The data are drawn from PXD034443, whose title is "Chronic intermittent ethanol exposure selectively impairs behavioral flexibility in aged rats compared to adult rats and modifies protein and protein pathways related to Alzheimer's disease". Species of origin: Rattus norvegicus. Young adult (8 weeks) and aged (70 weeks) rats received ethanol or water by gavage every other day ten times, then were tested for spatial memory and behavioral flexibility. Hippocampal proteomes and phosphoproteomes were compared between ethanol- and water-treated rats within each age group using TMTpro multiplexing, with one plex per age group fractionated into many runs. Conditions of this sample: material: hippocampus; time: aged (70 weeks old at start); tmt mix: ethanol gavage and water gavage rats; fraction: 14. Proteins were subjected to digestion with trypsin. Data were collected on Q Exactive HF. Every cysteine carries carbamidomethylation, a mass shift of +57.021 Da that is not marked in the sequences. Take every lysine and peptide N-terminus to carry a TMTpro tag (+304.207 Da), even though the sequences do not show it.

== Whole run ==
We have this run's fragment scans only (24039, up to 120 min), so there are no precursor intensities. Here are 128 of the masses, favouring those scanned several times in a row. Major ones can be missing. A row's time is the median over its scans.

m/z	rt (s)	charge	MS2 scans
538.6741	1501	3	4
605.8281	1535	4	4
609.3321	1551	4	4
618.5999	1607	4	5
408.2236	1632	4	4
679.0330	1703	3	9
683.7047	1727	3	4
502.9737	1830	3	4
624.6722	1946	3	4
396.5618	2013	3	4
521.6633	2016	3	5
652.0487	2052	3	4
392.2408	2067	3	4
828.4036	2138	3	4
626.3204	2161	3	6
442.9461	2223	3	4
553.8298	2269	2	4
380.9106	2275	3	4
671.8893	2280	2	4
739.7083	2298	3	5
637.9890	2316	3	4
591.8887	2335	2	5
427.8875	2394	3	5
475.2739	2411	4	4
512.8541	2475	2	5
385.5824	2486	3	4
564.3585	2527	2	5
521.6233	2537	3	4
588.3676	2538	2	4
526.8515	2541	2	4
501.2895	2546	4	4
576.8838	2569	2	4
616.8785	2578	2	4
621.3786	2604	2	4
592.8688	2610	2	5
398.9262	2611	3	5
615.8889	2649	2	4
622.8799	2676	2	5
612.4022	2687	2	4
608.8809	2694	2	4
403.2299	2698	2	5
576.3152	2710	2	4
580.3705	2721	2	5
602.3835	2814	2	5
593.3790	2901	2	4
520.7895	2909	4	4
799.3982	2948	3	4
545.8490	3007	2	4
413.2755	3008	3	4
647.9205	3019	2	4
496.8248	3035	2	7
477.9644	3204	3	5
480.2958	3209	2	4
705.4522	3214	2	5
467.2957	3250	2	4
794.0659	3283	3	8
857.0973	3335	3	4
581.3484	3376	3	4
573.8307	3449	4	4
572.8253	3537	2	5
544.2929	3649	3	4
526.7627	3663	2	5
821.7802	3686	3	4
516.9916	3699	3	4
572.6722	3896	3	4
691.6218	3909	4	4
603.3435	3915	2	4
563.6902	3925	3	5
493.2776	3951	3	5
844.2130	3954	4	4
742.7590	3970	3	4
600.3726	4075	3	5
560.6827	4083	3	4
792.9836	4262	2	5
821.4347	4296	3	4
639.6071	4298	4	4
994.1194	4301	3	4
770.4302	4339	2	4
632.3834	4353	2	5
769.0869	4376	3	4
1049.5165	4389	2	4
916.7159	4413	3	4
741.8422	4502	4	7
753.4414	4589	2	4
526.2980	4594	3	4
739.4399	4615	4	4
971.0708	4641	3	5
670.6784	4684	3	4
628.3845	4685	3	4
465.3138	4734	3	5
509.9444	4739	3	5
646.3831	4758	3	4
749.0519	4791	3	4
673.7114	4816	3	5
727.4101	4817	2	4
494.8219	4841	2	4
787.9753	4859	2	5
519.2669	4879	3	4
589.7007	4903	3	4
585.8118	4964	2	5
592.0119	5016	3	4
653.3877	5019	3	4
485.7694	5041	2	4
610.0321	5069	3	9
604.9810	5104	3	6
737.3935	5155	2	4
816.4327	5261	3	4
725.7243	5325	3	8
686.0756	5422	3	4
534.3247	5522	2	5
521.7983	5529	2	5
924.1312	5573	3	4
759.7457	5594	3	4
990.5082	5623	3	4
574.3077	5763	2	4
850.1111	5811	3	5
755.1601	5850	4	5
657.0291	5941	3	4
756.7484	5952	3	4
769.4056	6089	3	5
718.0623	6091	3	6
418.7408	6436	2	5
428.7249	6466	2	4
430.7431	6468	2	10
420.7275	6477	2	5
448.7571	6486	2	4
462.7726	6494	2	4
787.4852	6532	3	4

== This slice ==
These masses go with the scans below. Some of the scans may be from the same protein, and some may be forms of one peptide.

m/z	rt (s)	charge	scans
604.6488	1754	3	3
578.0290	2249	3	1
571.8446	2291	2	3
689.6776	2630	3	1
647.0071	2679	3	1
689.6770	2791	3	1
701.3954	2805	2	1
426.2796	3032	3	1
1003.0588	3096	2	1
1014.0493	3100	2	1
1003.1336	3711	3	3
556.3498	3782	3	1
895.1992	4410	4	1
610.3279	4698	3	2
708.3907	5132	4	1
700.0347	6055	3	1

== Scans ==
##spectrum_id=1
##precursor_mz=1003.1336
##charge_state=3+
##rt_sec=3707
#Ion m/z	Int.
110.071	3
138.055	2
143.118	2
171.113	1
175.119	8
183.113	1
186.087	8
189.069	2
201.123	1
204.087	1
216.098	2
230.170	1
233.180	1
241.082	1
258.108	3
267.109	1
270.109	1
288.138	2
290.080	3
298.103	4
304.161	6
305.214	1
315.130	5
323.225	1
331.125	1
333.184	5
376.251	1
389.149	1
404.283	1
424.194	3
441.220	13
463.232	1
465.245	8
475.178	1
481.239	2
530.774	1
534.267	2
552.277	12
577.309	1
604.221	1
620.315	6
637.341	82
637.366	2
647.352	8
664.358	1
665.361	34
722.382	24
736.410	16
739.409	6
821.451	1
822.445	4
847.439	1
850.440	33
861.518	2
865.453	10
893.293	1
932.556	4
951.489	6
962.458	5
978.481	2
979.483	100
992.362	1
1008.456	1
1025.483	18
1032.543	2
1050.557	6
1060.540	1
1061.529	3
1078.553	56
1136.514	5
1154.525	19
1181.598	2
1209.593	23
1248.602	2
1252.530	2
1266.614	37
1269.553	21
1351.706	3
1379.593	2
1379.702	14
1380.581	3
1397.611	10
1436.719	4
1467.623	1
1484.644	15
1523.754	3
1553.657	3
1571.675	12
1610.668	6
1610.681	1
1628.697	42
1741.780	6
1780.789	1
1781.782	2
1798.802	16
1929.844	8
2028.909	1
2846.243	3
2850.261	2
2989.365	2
Interpreted peaks: 175.119 y_1 +R, 304.161 y_2 +E, 441.220 y_3 +H, 637.341 y_5 +PV, 736.410 y_6 +V, 865.453 y_7 +E, 1025.483 y_8 +C, 1154.525 y_9 +E, 1269.553 y_10 +D, 1397.611 y_11 +Q, 1484.644 y_12 +S, 1571.675 y_13 +S, 1628.697 y_14 +G, 1741.780 y_15 +I, 1798.802 y_16 +G, 1929.844 y_17 +M, 2028.909 y_18 +V, 465.245 b_1 +C, 552.277 b_2 +S, 665.361 b_3 +L, 722.382 b_4 +G, 850.440 b_5 +Q, 979.483 b_6 +E, 1078.553 b_7 +V, 1209.593 b_8 +M, 1266.614 b_9 +G, 1379.702 b_10 +I, 1436.719 b_11 +G, 1523.754 b_12 +S, 424.194 y_3-NH3, 620.315 y_5-NH3, 847.439 y_7-H2O, 1008.456 y_8-NH3, 1136.514 y_9-H2O, 1252.530 y_10-NH3, 1379.593 y_11-H2O, 1380.581 y_11-NH3, 1467.623 y_12-NH3, 1553.657 y_13-H2O, 1610.681 y_14-H2O, 1780.789 y_16-H2O, 1781.782 y_16-NH3, 534.267 b_2-H2O, 647.352 b_3-H2O, 962.458 b_6-NH3, 1060.540 b_7-H2O, 1061.529 b_7-NH3, 1248.602 b_9-H2O, 637.366 a_3, 822.445 a_5, 951.489 a_6, 1050.557 a_7, 1181.598 a_8, 1351.706 a_10, 143.118 int(LG-CO), 171.113 int(LG), 183.113 int(SL-H2O), 186.087 int(GQ), 189.069 int(MG), 201.123 int(SL), 216.098 int(SQ), 258.108 int(QE), 267.109 int(HE), 288.138 int(VMG), 290.080 int(EC), 315.130 int(GQE), 331.125 int(SQD), 389.149 int(CEV), 463.232 int(PVHE), 110.071 immonium H, 305.214 whole tag
Possible peptides:
1. CSLGQEVMGIGSSQDECEVPVHER (0.99)

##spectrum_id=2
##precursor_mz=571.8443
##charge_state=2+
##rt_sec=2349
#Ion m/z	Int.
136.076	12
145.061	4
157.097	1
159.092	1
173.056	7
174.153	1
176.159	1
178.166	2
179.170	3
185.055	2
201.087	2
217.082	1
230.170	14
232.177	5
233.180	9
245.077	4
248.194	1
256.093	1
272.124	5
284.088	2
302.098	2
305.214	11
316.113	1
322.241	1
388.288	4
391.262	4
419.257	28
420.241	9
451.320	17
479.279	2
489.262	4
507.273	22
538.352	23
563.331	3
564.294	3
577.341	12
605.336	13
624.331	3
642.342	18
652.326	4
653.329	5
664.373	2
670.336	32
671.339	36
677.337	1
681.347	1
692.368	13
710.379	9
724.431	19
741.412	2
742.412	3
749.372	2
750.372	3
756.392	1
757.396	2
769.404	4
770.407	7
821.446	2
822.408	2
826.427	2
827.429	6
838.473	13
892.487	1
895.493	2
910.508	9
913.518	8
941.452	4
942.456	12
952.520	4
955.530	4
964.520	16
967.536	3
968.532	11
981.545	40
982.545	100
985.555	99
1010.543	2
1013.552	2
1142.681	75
Interpreted peaks: none
Possible peptides: unidentified

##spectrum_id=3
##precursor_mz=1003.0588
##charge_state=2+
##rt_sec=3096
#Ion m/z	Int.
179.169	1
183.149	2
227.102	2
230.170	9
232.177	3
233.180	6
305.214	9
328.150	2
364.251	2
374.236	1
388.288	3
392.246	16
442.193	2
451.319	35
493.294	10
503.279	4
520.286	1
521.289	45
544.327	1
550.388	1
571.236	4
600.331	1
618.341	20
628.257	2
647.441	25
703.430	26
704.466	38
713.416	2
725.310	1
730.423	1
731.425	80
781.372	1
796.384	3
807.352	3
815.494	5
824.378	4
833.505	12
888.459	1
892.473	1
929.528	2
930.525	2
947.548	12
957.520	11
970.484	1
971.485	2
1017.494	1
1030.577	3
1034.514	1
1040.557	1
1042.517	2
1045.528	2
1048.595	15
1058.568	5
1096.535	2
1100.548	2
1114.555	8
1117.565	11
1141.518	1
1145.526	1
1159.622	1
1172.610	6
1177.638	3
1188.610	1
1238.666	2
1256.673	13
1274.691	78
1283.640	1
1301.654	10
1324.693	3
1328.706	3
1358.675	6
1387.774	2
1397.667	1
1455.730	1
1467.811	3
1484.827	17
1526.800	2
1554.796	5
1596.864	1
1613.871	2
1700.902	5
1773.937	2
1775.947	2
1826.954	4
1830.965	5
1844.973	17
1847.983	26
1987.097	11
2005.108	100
Interpreted peaks: 451.319 y_1 +K, 550.388 y_2 +V, 647.441 y_3 +P, 704.466 y_4 +G, 833.505 y_5 +E, 947.548 y_6 +N, 1048.595 y_7 +T, 1177.638 y_8 +E, 1274.691 y_9 +P, 1387.774 y_10 +I, 1484.827 y_11 +P, 1613.871 y_12 +E, 392.246 b_1 +S, 521.289 b_2 +E, 618.341 b_3 +P, 731.425 b_4 +I, 957.520 b_6 +PE, 1058.568 b_7 +T, 1172.610 b_8 +N, 1301.654 b_9 +E, 1358.675 b_10 +G, 1455.730 b_11 +P, 1554.796 b_12 +V, 815.494 y_5-H2O, 930.525 y_6-NH3, 1030.577 y_7-H2O, 1159.622 y_8-H2O, 1256.673 y_9-H2O, 1467.811 y_11-NH3, 503.279 b_2-H2O, 600.331 b_3-H2O, 713.416 b_4-H2O, 1040.557 b_7-H2O, 1283.640 b_9-H2O, 364.251 a_1, 493.294 a_2, 703.430 a_4, 929.528 a_6, 1526.800 a_12, 2005.108 precursor, 227.102 int(EP), 328.150 int(PET), 442.193 int(PETN), 571.236 int(PETNE), 628.257 int(PETNEG), 305.214 whole tag
Possible peptides:
1. SEPIPETNEGPVK (0.99)

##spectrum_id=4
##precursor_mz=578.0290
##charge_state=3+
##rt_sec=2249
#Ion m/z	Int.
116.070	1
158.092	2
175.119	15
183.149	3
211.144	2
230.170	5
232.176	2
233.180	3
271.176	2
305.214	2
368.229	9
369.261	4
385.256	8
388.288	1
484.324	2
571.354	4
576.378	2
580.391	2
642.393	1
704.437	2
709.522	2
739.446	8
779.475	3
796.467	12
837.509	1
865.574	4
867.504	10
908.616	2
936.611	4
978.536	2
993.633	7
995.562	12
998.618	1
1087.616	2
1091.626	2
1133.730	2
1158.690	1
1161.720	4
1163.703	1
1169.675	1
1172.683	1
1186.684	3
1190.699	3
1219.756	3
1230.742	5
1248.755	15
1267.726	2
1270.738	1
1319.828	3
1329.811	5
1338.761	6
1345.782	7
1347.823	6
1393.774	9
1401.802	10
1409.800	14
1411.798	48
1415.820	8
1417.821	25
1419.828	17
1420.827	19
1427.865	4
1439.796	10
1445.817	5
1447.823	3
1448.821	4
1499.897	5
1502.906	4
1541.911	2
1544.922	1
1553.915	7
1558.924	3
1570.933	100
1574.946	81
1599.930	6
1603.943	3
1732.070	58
Interpreted peaks: 175.119 y_1 +R, 385.256 y_3 +PL, 484.324 y_4 +V, 571.354 y_5 +S, 642.393 y_6 +A, 739.446 y_7 +P, 796.467 y_8 +G, 867.504 y_9 +A, 995.562 y_10 +Q, 369.261 b_1^2 +K, 865.574 b_2 +Q, 936.611 b_3 +A, 993.633 b_4 +G, 1161.720 b_6 +PA, 1248.755 b_7 +S, 1347.823 b_8 +V, 158.092 y_1-NH3, 271.176 y_2-NH3, 368.229 y_3-NH3, 978.536 y_10-NH3, 1230.742 b_7-H2O, 1329.811 b_8-H2O, 709.522 a_1, 908.616 a_3, 1133.730 a_6, 1319.828 a_8, 1732.070 precursor, 305.214 whole tag
Possible peptides:
1. KQAGPASVPLR (0.99)

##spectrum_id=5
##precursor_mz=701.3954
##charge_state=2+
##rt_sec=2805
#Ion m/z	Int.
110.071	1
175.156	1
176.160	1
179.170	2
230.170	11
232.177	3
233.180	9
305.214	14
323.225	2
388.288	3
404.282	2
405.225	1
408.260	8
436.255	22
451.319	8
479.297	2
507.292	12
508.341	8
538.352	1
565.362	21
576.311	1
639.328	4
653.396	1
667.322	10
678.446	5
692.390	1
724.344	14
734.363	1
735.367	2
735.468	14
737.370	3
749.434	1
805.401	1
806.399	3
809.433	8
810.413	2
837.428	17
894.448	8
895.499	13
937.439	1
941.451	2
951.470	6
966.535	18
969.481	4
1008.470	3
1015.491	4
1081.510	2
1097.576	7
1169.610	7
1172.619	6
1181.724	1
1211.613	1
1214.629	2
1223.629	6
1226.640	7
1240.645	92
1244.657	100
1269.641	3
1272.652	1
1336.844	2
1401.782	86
Interpreted peaks: 451.319 y_1 +K, 508.341 y_2 +G, 565.362 y_3 +G, 678.446 y_4 +L, 735.468 y_5 +G, 895.499 y_6 +C, 966.535 y_7 +A, 436.255 b_1 +M, 507.292 b_2 +A, 667.322 b_3 +C, 724.344 b_4 +G, 837.428 b_5 +L, 894.448 b_6 +G, 951.470 b_7 +G, 408.260 a_1, 479.297 a_2, 639.328 a_3, 809.433 a_5, 692.390 precursor-H2O^2, 1401.782 precursor, 305.214 whole tag
Possible peptides:
1. MACGLGGK (0.99)

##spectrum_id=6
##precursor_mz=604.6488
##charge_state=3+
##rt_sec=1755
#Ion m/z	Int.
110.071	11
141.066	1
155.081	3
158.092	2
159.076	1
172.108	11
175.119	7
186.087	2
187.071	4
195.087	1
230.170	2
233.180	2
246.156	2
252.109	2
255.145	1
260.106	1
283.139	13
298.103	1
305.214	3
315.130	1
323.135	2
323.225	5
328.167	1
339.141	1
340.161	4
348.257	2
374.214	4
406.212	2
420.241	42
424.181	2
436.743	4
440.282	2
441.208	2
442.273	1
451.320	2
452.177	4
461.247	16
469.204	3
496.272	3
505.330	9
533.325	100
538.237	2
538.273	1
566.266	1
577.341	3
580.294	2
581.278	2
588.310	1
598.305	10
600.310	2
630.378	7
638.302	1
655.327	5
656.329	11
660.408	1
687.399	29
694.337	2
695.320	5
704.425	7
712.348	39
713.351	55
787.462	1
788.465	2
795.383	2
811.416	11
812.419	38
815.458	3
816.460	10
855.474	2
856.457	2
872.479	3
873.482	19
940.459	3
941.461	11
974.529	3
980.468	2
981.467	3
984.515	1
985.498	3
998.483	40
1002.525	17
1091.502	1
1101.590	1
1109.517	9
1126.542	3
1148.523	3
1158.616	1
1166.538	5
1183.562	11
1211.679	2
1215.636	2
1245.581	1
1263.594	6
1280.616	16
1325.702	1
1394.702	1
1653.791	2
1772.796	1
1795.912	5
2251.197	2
Interpreted peaks: 175.119 y_1 +R, 246.156 y_2 +A, 374.214 y_3 +Q, 461.247 y_4 +S, 598.305 y_5 +H, 655.327 y_6 +G, 328.167 y_6^2, 712.348 y_7 +G, 811.416 y_8 +V, 406.212 y_8^2, 940.459 y_9 +E, 420.241 b_1 +D, 533.325 b_2 +L, 630.378 b_3 +P, 687.399 b_4 +G, 815.458 b_5 +Q, 872.479 b_6 +G, 158.092 y_1-NH3, 580.294 y_5-H2O, 581.278 y_5-NH3, 638.302 y_6-NH3, 694.337 y_7-H2O, 695.320 y_7-NH3, 505.330 a_2, 787.462 a_5, 155.081 int(PG), 159.076 int(GE-CO), 186.087 int(GQ), 187.071 int(GE), 195.087 int(GH), 252.109 int(GGH), 283.139 int(PGQ), 315.130 int(QGE), 339.141 int(GGHS), 340.161 int(PGQG), 469.204 int(PGQGE), 110.071 immonium H, 305.214 whole tag
Possible peptides:
1. DLPGQGEVGGHSQAR (0.99)

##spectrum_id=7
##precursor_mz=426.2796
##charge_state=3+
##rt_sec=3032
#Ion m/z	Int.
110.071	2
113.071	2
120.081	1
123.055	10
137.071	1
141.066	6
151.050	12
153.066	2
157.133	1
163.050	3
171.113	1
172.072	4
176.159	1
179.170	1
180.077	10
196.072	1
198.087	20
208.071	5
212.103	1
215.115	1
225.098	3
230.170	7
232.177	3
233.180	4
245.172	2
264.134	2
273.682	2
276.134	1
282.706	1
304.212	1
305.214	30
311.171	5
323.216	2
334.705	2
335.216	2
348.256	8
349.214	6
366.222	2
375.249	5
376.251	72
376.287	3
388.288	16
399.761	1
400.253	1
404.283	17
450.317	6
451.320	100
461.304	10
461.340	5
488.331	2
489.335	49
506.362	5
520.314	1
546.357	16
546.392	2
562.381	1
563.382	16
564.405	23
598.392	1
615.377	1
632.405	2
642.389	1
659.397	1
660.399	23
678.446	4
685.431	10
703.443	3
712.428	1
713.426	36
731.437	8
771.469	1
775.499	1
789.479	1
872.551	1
Interpreted peaks: 451.320 y_1 +K, 564.405 y_2 +L, 282.706 y_2^2, 678.446 y_4 +GG, 775.499 y_5 +P, 872.551 y_6 +P, 404.283 b_1 +V, 598.392 b_3 +PP, 712.428 b_5 +GG, 546.392 y_2-H2O, 376.287 a_1, 212.103 int(PGG), 305.214 whole tag, 713.426 b_5+i
Possible peptides:
1. VPPGGLK via the M+1 peak (0.90)

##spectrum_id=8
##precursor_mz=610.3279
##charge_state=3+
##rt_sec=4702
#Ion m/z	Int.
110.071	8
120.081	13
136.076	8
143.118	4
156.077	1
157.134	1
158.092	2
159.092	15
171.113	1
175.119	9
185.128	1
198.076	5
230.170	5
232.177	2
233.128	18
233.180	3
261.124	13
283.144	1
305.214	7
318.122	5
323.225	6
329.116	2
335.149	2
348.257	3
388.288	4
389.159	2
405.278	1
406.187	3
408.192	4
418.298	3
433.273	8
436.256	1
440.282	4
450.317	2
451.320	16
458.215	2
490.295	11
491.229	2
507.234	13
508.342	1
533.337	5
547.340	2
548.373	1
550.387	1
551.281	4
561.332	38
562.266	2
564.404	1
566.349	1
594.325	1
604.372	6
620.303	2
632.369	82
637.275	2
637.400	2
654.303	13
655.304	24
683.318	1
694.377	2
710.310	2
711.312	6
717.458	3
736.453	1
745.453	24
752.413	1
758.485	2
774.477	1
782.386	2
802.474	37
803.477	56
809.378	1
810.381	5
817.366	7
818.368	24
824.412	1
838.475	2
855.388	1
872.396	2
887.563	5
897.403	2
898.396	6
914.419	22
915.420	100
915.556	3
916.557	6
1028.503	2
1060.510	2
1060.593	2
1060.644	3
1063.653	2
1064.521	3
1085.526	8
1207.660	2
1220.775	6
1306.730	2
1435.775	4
Interpreted peaks: 175.119 y_1 +R, 335.149 y_2 +C, 406.187 y_3 +A, 507.234 y_4 +T, 654.303 y_5 +F, 817.366 y_6 +Y, 914.419 y_7 +P, 433.273 b_1 +Q, 490.295 b_2 +G, 561.332 b_3 +A, 632.369 b_4 +A, 745.453 b_5 +L, 802.474 b_6 +G, 915.556 b_7 +I, 158.092 y_1-NH3, 318.122 y_2-NH3, 389.159 y_3-NH3, 637.275 y_5-NH3, 405.278 a_1, 533.337 a_3, 604.372 a_4, 717.458 a_5, 774.477 a_6, 887.563 a_7, 143.118 int(LG-CO), 157.134 int(AL-CO), 171.113 int(LG), 185.128 int(AL), 233.128 int(PY-CO), 261.124 int(PY), 408.192 int(PYF), 120.081 immonium F, 136.076 immonium Y, 305.214 whole tag
Possible peptides:
1. QGAALGIPYFTACR (0.99)

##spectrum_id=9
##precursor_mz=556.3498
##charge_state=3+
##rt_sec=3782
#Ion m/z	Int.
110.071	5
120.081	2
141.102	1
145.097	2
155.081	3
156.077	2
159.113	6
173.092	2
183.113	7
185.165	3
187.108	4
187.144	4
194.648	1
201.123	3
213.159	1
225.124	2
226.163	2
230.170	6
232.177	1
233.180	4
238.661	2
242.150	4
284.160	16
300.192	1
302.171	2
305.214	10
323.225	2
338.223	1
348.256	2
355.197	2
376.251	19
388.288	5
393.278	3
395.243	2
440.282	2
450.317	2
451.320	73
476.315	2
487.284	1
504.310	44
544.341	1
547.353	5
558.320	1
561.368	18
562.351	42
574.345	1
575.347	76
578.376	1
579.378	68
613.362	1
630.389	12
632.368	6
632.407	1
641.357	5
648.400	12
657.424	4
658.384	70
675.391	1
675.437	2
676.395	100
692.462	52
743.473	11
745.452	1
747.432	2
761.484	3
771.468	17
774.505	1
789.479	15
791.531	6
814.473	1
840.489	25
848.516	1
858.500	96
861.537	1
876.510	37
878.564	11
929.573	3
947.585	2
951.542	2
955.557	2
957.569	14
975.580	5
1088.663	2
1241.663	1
Interpreted peaks: 451.320 y_1 +K, 226.163 y_1^2, 579.378 y_2 +Q, 692.462 y_3 +L, 791.531 y_4 +V, 878.564 y_5 +S, 376.251 b_1 +A, 504.310 b_2 +Q, 575.347 b_3 +A, 676.395 b_4 +T, 789.479 b_5 +I, 876.510 b_6 +S, 975.580 b_7 +V, 1088.663 b_8 +L, 561.368 y_2-H2O, 562.351 y_2-NH3, 675.437 y_3-NH3, 338.223 y_3-NH3^2, 774.505 y_4-NH3, 861.537 y_5-NH3, 487.284 b_2-NH3, 558.320 b_3-NH3, 658.384 b_4-H2O, 771.468 b_5-H2O, 858.500 b_6-H2O, 957.569 b_7-H2O, 348.256 a_1, 476.315 a_2, 547.353 a_3, 648.400 a_4, 761.484 a_5, 848.516 a_6, 947.585 a_7, 145.097 int(AT-CO), 155.081 int(AT-H2O), 159.113 int(SV-CO), 173.092 int(AT), 183.113 int(IS-H2O), 185.165 int(VL-CO), 187.108 int(SV), 201.123 int(IS), 213.159 int(VL), 242.150 int(LQ), 284.160 int(TIS-H2O), 300.192 int(ISV), 302.171 int(TIS), 305.214 whole tag
Possible peptides:
1. AQATISVLQK (0.99)

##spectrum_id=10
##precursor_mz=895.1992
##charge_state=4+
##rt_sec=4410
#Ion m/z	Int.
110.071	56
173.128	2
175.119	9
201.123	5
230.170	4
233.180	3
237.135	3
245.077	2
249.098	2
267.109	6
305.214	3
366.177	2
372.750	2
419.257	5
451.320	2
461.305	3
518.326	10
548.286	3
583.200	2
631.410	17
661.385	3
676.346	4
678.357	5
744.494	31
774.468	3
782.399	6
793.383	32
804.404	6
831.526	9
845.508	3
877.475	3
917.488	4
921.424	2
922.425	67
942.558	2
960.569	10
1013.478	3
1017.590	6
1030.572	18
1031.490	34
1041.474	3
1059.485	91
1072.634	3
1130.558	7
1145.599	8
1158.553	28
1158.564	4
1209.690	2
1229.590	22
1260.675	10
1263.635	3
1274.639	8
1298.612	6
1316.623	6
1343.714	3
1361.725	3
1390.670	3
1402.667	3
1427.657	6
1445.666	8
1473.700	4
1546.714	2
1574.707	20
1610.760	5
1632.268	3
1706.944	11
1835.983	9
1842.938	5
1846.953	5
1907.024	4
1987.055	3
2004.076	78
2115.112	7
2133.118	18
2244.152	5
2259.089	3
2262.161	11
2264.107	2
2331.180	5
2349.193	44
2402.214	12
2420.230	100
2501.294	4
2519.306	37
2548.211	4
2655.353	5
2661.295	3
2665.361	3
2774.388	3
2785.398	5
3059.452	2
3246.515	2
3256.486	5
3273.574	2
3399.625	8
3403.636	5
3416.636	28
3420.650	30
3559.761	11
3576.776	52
Interpreted peaks: 175.119 y_1 +R, 548.286 y_4 +MLE, 676.346 y_5 +Q, 804.404 y_6 +Q, 917.488 y_7 +L, 1030.572 y_8 +L, 1145.599 y_9 +D, 1274.639 y_10 +E, 1706.944 y_11 +K, 1835.983 y_12 +E, 1907.024 y_13 +A, 2004.076 y_14 +P, 2133.118 y_15 +E, 2262.161 y_16 +E, 2349.193 y_17 +S, 2420.230 y_18 +A, 2519.306 y_19 +V, 2785.398 y_21 +EH, 419.257 b_1 +N, 518.326 b_2 +V, 678.357 b_3 +C, 793.383 b_4 +D, 922.425 b_5 +E, 1059.485 b_6 +H, 1158.553 b_7 +V, 1229.590 b_8 +A, 1316.623 b_9 +S, 1445.666 b_10 +E, 1574.707 b_11 +E, 2548.211 b_17, 2661.295 b_18 +L, 2774.388 b_19 +L, 3403.636 b_24, 1987.055 y_14-NH3, 2115.112 y_15-H2O, 2244.152 y_16-H2O, 2331.180 y_17-H2O, 2402.214 y_18-H2O, 2501.294 y_19-H2O, 1041.474 b_6-H2O, 1298.612 b_9-H2O, 1427.657 b_10-H2O, 1031.490 a_6, 1130.558 a_7, 1546.714 a_11, 237.135 int(HV), 245.077 int(DE), 249.098 int(EH-H2O), 267.109 int(EH), 366.177 int(EHV), 110.071 immonium H, 305.214 whole tag
Possible peptides:
1. NVCDEHVASEEPAEKEDLLQQMLER (0.99)

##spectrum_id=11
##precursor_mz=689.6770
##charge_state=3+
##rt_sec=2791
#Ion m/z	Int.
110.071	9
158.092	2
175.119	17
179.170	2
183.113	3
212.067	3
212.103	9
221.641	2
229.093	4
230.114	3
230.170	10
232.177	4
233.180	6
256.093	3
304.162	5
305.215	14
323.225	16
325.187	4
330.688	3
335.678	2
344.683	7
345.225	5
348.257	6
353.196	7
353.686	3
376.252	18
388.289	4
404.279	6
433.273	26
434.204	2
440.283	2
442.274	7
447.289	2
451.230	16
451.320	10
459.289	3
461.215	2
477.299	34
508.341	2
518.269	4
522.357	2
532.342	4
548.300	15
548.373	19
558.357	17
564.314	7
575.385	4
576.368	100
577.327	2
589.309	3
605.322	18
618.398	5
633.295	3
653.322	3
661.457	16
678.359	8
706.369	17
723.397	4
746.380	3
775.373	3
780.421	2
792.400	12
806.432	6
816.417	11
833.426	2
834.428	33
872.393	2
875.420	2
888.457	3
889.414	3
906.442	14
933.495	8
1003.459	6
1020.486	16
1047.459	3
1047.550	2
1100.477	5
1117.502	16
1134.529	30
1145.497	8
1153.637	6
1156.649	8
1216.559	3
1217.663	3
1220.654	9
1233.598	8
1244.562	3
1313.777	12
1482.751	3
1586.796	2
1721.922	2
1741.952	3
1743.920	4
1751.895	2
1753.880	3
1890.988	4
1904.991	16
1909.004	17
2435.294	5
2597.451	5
Interpreted peaks: 175.119 y_1 +R, 304.162 y_2 +E, 451.230 y_3 +F, 564.314 y_4 +I, 678.359 y_5 +N, 792.400 y_6 +N, 906.442 y_7 +N, 1020.486 y_8 +N, 1134.529 y_9 +N, 1233.598 y_10 +V, 433.273 b_1 +Q, 548.300 b_2 +N(deam), 605.322 b_3 +G, 706.369 b_4 +T, 834.428 b_5 +Q, 933.495 b_6 +V, 158.092 y_1-NH3, 434.204 y_3-NH3, 775.373 y_6-NH3, 889.414 y_7-NH3, 1003.459 y_8-NH3, 1117.502 y_9-NH3, 816.417 b_5-H2O, 577.327 a_3, 806.432 a_5, 305.215 whole tag
Possible peptides:
1. QN(deam)GTQVNNNNNIFER (0.99)

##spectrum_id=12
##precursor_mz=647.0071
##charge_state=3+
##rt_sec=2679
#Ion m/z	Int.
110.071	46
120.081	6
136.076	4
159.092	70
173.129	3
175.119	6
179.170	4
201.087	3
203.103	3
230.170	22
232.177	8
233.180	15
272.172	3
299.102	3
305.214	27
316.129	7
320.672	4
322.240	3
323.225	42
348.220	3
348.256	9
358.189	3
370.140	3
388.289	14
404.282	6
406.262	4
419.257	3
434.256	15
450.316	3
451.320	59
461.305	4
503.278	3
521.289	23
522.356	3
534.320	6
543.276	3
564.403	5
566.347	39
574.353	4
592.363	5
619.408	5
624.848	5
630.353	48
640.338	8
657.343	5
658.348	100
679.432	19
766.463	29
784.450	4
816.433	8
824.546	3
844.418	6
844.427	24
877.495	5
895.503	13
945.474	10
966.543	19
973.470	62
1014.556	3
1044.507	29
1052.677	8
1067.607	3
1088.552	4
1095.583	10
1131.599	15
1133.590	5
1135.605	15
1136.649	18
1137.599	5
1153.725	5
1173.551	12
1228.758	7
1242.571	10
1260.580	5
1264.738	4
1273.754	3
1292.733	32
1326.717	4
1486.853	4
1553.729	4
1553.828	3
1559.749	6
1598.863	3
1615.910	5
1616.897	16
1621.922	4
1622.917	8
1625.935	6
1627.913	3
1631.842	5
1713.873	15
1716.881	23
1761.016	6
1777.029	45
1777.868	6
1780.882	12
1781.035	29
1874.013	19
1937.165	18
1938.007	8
Interpreted peaks: 451.320 y_1 +K, 566.347 y_2 +D, 679.432 y_3 +L, 766.463 y_4 +S, 895.503 y_5 +E, 966.543 y_6 +A, 1095.583 y_7 +E, 434.256 b_1 +E, 521.289 b_2 +S, 658.348 b_3 +H, 844.427 b_4 +W, 973.470 b_5 +E, 1044.507 b_6 +A, 1173.551 b_7 +E, 1260.580 b_8 +S, 877.495 y_5-H2O, 503.278 b_2-H2O, 640.338 b_3-H2O, 320.672 b_3-H2O^2, 1242.571 b_8-H2O, 406.262 a_1, 630.353 a_3, 816.433 a_4, 945.474 a_5, 201.087 int(EA), 316.129 int(WE), 110.071 immonium H, 159.092 immonium W, 305.214 whole tag
Possible peptides:
1. ESHWEAESLDK (0.99)

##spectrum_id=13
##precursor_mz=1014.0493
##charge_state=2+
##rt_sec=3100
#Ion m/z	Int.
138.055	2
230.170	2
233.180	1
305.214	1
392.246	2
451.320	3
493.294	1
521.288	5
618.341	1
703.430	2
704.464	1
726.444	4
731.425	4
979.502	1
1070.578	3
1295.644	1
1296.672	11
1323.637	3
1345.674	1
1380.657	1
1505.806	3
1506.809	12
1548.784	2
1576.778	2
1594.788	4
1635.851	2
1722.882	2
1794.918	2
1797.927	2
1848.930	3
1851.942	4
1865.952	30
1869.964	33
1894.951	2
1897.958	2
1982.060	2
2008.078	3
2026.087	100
Compared with scan 3, this peptide measures about 21.98 Da heavier. Shared peaks include that scan's b_1, b_2, b_3, b_4, y_1 and y_4. Shifted by that mass: that scan's b_6 to 979.502, b_9 to 1323.637, b_10 to 1380.657, b_12 to 1576.778, y_9 to 1296.672.
Interpreted peaks: 451.320 y_1 +K, 704.464 y_4 +GPV, 1296.672 y_9, 1506.809 y_11 +PI, 1635.851 y_12 +E, 392.246 b_1 +S, 521.288 b_2 +E, 618.341 b_3 +P, 731.425 b_4 +I, 979.502 b_6 +PE(na), 1323.637 b_9 +TNE, 1380.657 b_10 +G, 1576.778 b_12 +PV, 493.294 a_2, 703.430 a_4, 1295.644 a_9, 1548.784 a_12, 305.214 whole tag
Possible peptides:
1. SEPIPETNEGPVK and a sodium ion in place of a proton (+21.982 Da), position not fixed by the fragments (0.90)

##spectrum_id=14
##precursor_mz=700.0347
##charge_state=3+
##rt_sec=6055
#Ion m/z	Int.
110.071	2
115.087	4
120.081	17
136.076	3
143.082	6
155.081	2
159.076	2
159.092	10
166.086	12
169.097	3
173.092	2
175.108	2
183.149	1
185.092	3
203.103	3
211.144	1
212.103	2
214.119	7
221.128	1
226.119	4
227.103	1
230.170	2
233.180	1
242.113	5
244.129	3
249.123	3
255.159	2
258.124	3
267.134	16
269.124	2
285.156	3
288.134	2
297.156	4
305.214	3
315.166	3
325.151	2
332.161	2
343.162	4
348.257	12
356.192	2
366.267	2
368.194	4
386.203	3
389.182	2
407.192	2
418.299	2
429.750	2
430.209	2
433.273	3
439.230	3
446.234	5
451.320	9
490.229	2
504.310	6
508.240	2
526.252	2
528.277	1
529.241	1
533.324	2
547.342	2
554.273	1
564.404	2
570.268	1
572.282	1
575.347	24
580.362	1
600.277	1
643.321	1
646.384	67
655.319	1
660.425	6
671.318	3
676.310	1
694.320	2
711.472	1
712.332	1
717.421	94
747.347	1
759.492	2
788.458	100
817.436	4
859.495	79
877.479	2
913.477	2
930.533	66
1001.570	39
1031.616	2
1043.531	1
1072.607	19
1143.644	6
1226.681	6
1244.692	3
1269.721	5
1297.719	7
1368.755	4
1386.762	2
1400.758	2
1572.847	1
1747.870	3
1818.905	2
Interpreted peaks: 166.086 y_1 +F, 267.134 y_2 +T, 526.252 y_5 +TGT, 712.332 y_6 +W, 433.273 b_1 +Q, 504.310 b_2 +A, 575.347 b_3 +A, 646.384 b_4 +A, 717.421 b_5 +A, 788.458 b_6 +A, 859.495 b_7 +A, 930.533 b_8 +A, 1001.570 b_9 +A, 1072.607 b_10 +A, 1143.644 b_11 +A, 1244.692 b_12 +T, 1386.762 b_14 +AA, 1572.847 b_15 +W, 249.123 y_2-H2O, 407.192 y_4-H2O, 508.240 y_5-H2O, 694.320 y_6-H2O, 1226.681 b_12-H2O, 1297.719 b_13-H2O, 1368.755 b_14-H2O, 115.087 int(AA-CO), 143.082 int(AA), 155.081 int(AT-H2O), 159.076 int(TG), 173.092 int(AT), 175.108 int(TT-CO), 185.092 int(TT-H2O), 203.103 int(TT), 214.119 int(AAA), 226.119 int(AAT-H2O), 244.129 int(AAT), 258.124 int(AW), 285.156 int(AAAA), 288.134 int(WT), 315.166 int(AAAT), 430.209 int(TAAW), 120.081 immonium F, 159.092 immonium W, 305.214 whole tag
Possible peptides:
1. QAAAAAAAAAATAAWTGTTF (0.99)

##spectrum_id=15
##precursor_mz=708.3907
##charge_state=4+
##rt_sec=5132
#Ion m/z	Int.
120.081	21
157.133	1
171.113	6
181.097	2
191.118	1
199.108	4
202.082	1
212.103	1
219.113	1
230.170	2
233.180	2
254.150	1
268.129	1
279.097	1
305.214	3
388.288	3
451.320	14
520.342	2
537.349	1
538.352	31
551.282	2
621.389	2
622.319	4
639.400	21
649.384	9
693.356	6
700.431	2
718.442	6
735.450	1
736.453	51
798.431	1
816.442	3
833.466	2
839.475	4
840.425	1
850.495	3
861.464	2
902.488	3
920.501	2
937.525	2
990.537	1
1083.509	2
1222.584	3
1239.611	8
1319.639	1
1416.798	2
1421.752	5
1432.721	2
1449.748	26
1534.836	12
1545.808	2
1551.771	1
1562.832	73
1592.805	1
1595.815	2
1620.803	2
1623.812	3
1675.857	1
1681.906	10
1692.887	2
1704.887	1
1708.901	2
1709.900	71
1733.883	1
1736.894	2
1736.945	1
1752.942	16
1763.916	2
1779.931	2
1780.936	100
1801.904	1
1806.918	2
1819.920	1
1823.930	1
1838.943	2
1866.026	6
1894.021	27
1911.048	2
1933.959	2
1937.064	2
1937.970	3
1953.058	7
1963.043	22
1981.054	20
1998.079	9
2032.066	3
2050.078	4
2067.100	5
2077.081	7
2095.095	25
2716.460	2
Interpreted peaks: 451.320 y_1 +K, 538.352 y_2 +S, 639.400 y_3 +T, 736.453 y_4 +P, 850.495 y_5 +N, 937.525 y_6 +S, 551.282 b_2 +DM, 622.319 b_3 +A, 693.356 b_4 +A, 840.425 b_5 +F, 1083.509 b_7 +NE, 1239.611 b_8 +R, 1449.748 b_10 +PI, 1562.832 b_11 +I, 1709.900 b_12 +F, 1780.936 b_13 +A, 1894.021 b_14 +L, 1981.054 b_15 +S, 2095.095 b_16 +N, 520.342 y_2-H2O, 621.389 y_3-H2O, 718.442 y_4-H2O, 833.466 y_5-NH3, 920.501 y_6-NH3, 1222.584 b_8-NH3, 1319.639 b_9-NH3, 1432.721 b_10-NH3, 1545.808 b_11-NH3, 1692.887 b_12-NH3, 1763.916 b_13-NH3, 1963.043 b_15-H2O, 2077.081 b_16-H2O, 1421.752 a_10, 1534.836 a_11, 1681.906 a_12, 1752.942 a_13, 1866.026 a_14, 1953.058 a_15, 2067.100 a_16, 171.113 int(PT-CO), 181.097 int(PT-H2O), 191.118 int(AF-CO), 199.108 int(PT), 202.082 int(SN), 212.103 int(NP), 219.113 int(AF), 120.081 immonium F, 305.214 whole tag
Possible peptides:
1. DMAAFNERPIIFALSNPTSK (0.99)

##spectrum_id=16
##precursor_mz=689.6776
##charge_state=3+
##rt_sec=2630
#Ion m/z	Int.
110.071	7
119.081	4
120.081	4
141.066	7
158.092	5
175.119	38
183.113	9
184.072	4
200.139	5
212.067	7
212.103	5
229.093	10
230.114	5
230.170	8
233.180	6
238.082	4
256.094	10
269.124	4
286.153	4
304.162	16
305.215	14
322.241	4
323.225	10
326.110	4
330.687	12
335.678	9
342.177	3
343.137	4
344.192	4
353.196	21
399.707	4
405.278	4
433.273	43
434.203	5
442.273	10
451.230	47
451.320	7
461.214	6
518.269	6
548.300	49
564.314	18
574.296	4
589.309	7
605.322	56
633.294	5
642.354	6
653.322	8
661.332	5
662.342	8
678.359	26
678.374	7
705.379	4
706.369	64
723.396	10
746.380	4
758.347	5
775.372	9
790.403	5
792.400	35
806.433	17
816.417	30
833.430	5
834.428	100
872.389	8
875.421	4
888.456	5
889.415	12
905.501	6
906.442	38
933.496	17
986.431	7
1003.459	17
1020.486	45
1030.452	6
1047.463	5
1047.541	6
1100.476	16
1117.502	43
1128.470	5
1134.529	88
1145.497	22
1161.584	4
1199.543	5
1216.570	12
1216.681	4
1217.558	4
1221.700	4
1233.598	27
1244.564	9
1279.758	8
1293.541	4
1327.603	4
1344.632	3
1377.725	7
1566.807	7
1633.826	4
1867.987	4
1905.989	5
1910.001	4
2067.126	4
The same precursor as scan 11, but 3 min earlier. Shared peaks include that scan's y_3, y_4, y_5, y_6, y_7, y_8, y_9 and y_10.
Interpreted peaks: 175.119 y_1 +R, 304.162 y_2 +E, 451.230 y_3 +F, 564.314 y_4 +I, 678.359 y_5 +N, 792.400 y_6 +N, 906.442 y_7 +N, 1020.486 y_8 +N, 1134.529 y_9 +N, 1233.598 y_10 +V, 433.273 b_1 +Q, 548.300 b_2 +N(deam), 605.322 b_3 +G, 706.369 b_4 +T, 834.428 b_5 +Q, 933.496 b_6 +V, 1047.541 b_7 +N, 1161.584 b_8 +N, 158.092 y_1-NH3, 286.153 y_2-H2O, 434.203 y_3-NH3, 661.332 y_5-NH3, 775.372 y_6-NH3, 889.415 y_7-NH3, 1003.459 y_8-NH3, 1117.502 y_9-NH3, 1216.570 y_10-NH3, 1344.632 y_11-NH3, 816.417 b_5-H2O, 405.278 a_1, 678.374 a_4, 806.433 a_5, 905.501 a_6, 212.103 int(TQ-H2O), 229.093 int(NN), 230.114 int(TQ), 342.177 int(QVN), 343.137 int(NNN), 120.081 immonium F, 305.215 whole tag
Possible peptides:
1. QN(deam)GTQVNNNNNIFER (0.99)

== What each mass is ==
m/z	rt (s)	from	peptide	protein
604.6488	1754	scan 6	DLPGQGEVGGHSQAR	Tnks1bp1
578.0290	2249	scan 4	KQAGPASVPLR	Pdia3
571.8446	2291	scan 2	no label	-
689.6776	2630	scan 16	QN(deam)GTQVNNNNNIFER	Ppp1r9a
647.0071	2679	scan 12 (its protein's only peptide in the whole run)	ESHWEAESLDK	Ulk3 (rests on one peptide)
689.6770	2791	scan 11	QN(deam)GTQVNNNNNIFER	Ppp1r9a
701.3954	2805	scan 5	MACGLGGK	Ipo5
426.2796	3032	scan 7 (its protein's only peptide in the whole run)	VPPGGLK via the M+1 peak	Coro7 (rests on one peptide)
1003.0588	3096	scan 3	SEPIPETNEGPVK	Pdia3
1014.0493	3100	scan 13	SEPIPETNEGPVK and a sodium ion in place of a proton (+21.982 Da), position not fixed by the fragments	Pdia3
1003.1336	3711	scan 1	CSLGQEVMGIGSSQDECEVPVHER	Tnks1bp1
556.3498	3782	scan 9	AQATISVLQK	Nptn
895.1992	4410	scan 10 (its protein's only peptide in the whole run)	NVCDEHVASEEPAEKEDLLQQMLER	Clcn6 (rests on one peptide)
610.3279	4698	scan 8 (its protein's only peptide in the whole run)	QGAALGIPYFTACR	Cryz (rests on one peptide)
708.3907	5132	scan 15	DMAAFNERPIIFALSNPTSK	Me1
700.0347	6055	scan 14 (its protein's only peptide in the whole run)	QAAAAAAAAAATAAWTGTTF	Zfr (rests on one peptide)

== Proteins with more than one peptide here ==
- Scans 1 and 6: 2 peptides of Tankyrase 1 binding protein 1 (Tnks1bp1, D3ZF26). These scans cover residues 789-812 and 1215-1229 of its 1705 residues.
- Scans 3, 4 and 13: 2 peptides of Protein disulfide-isomerase A3 (Pdia3, P11598). These scans cover residues 130-140 and 367-379 of its 505 residues.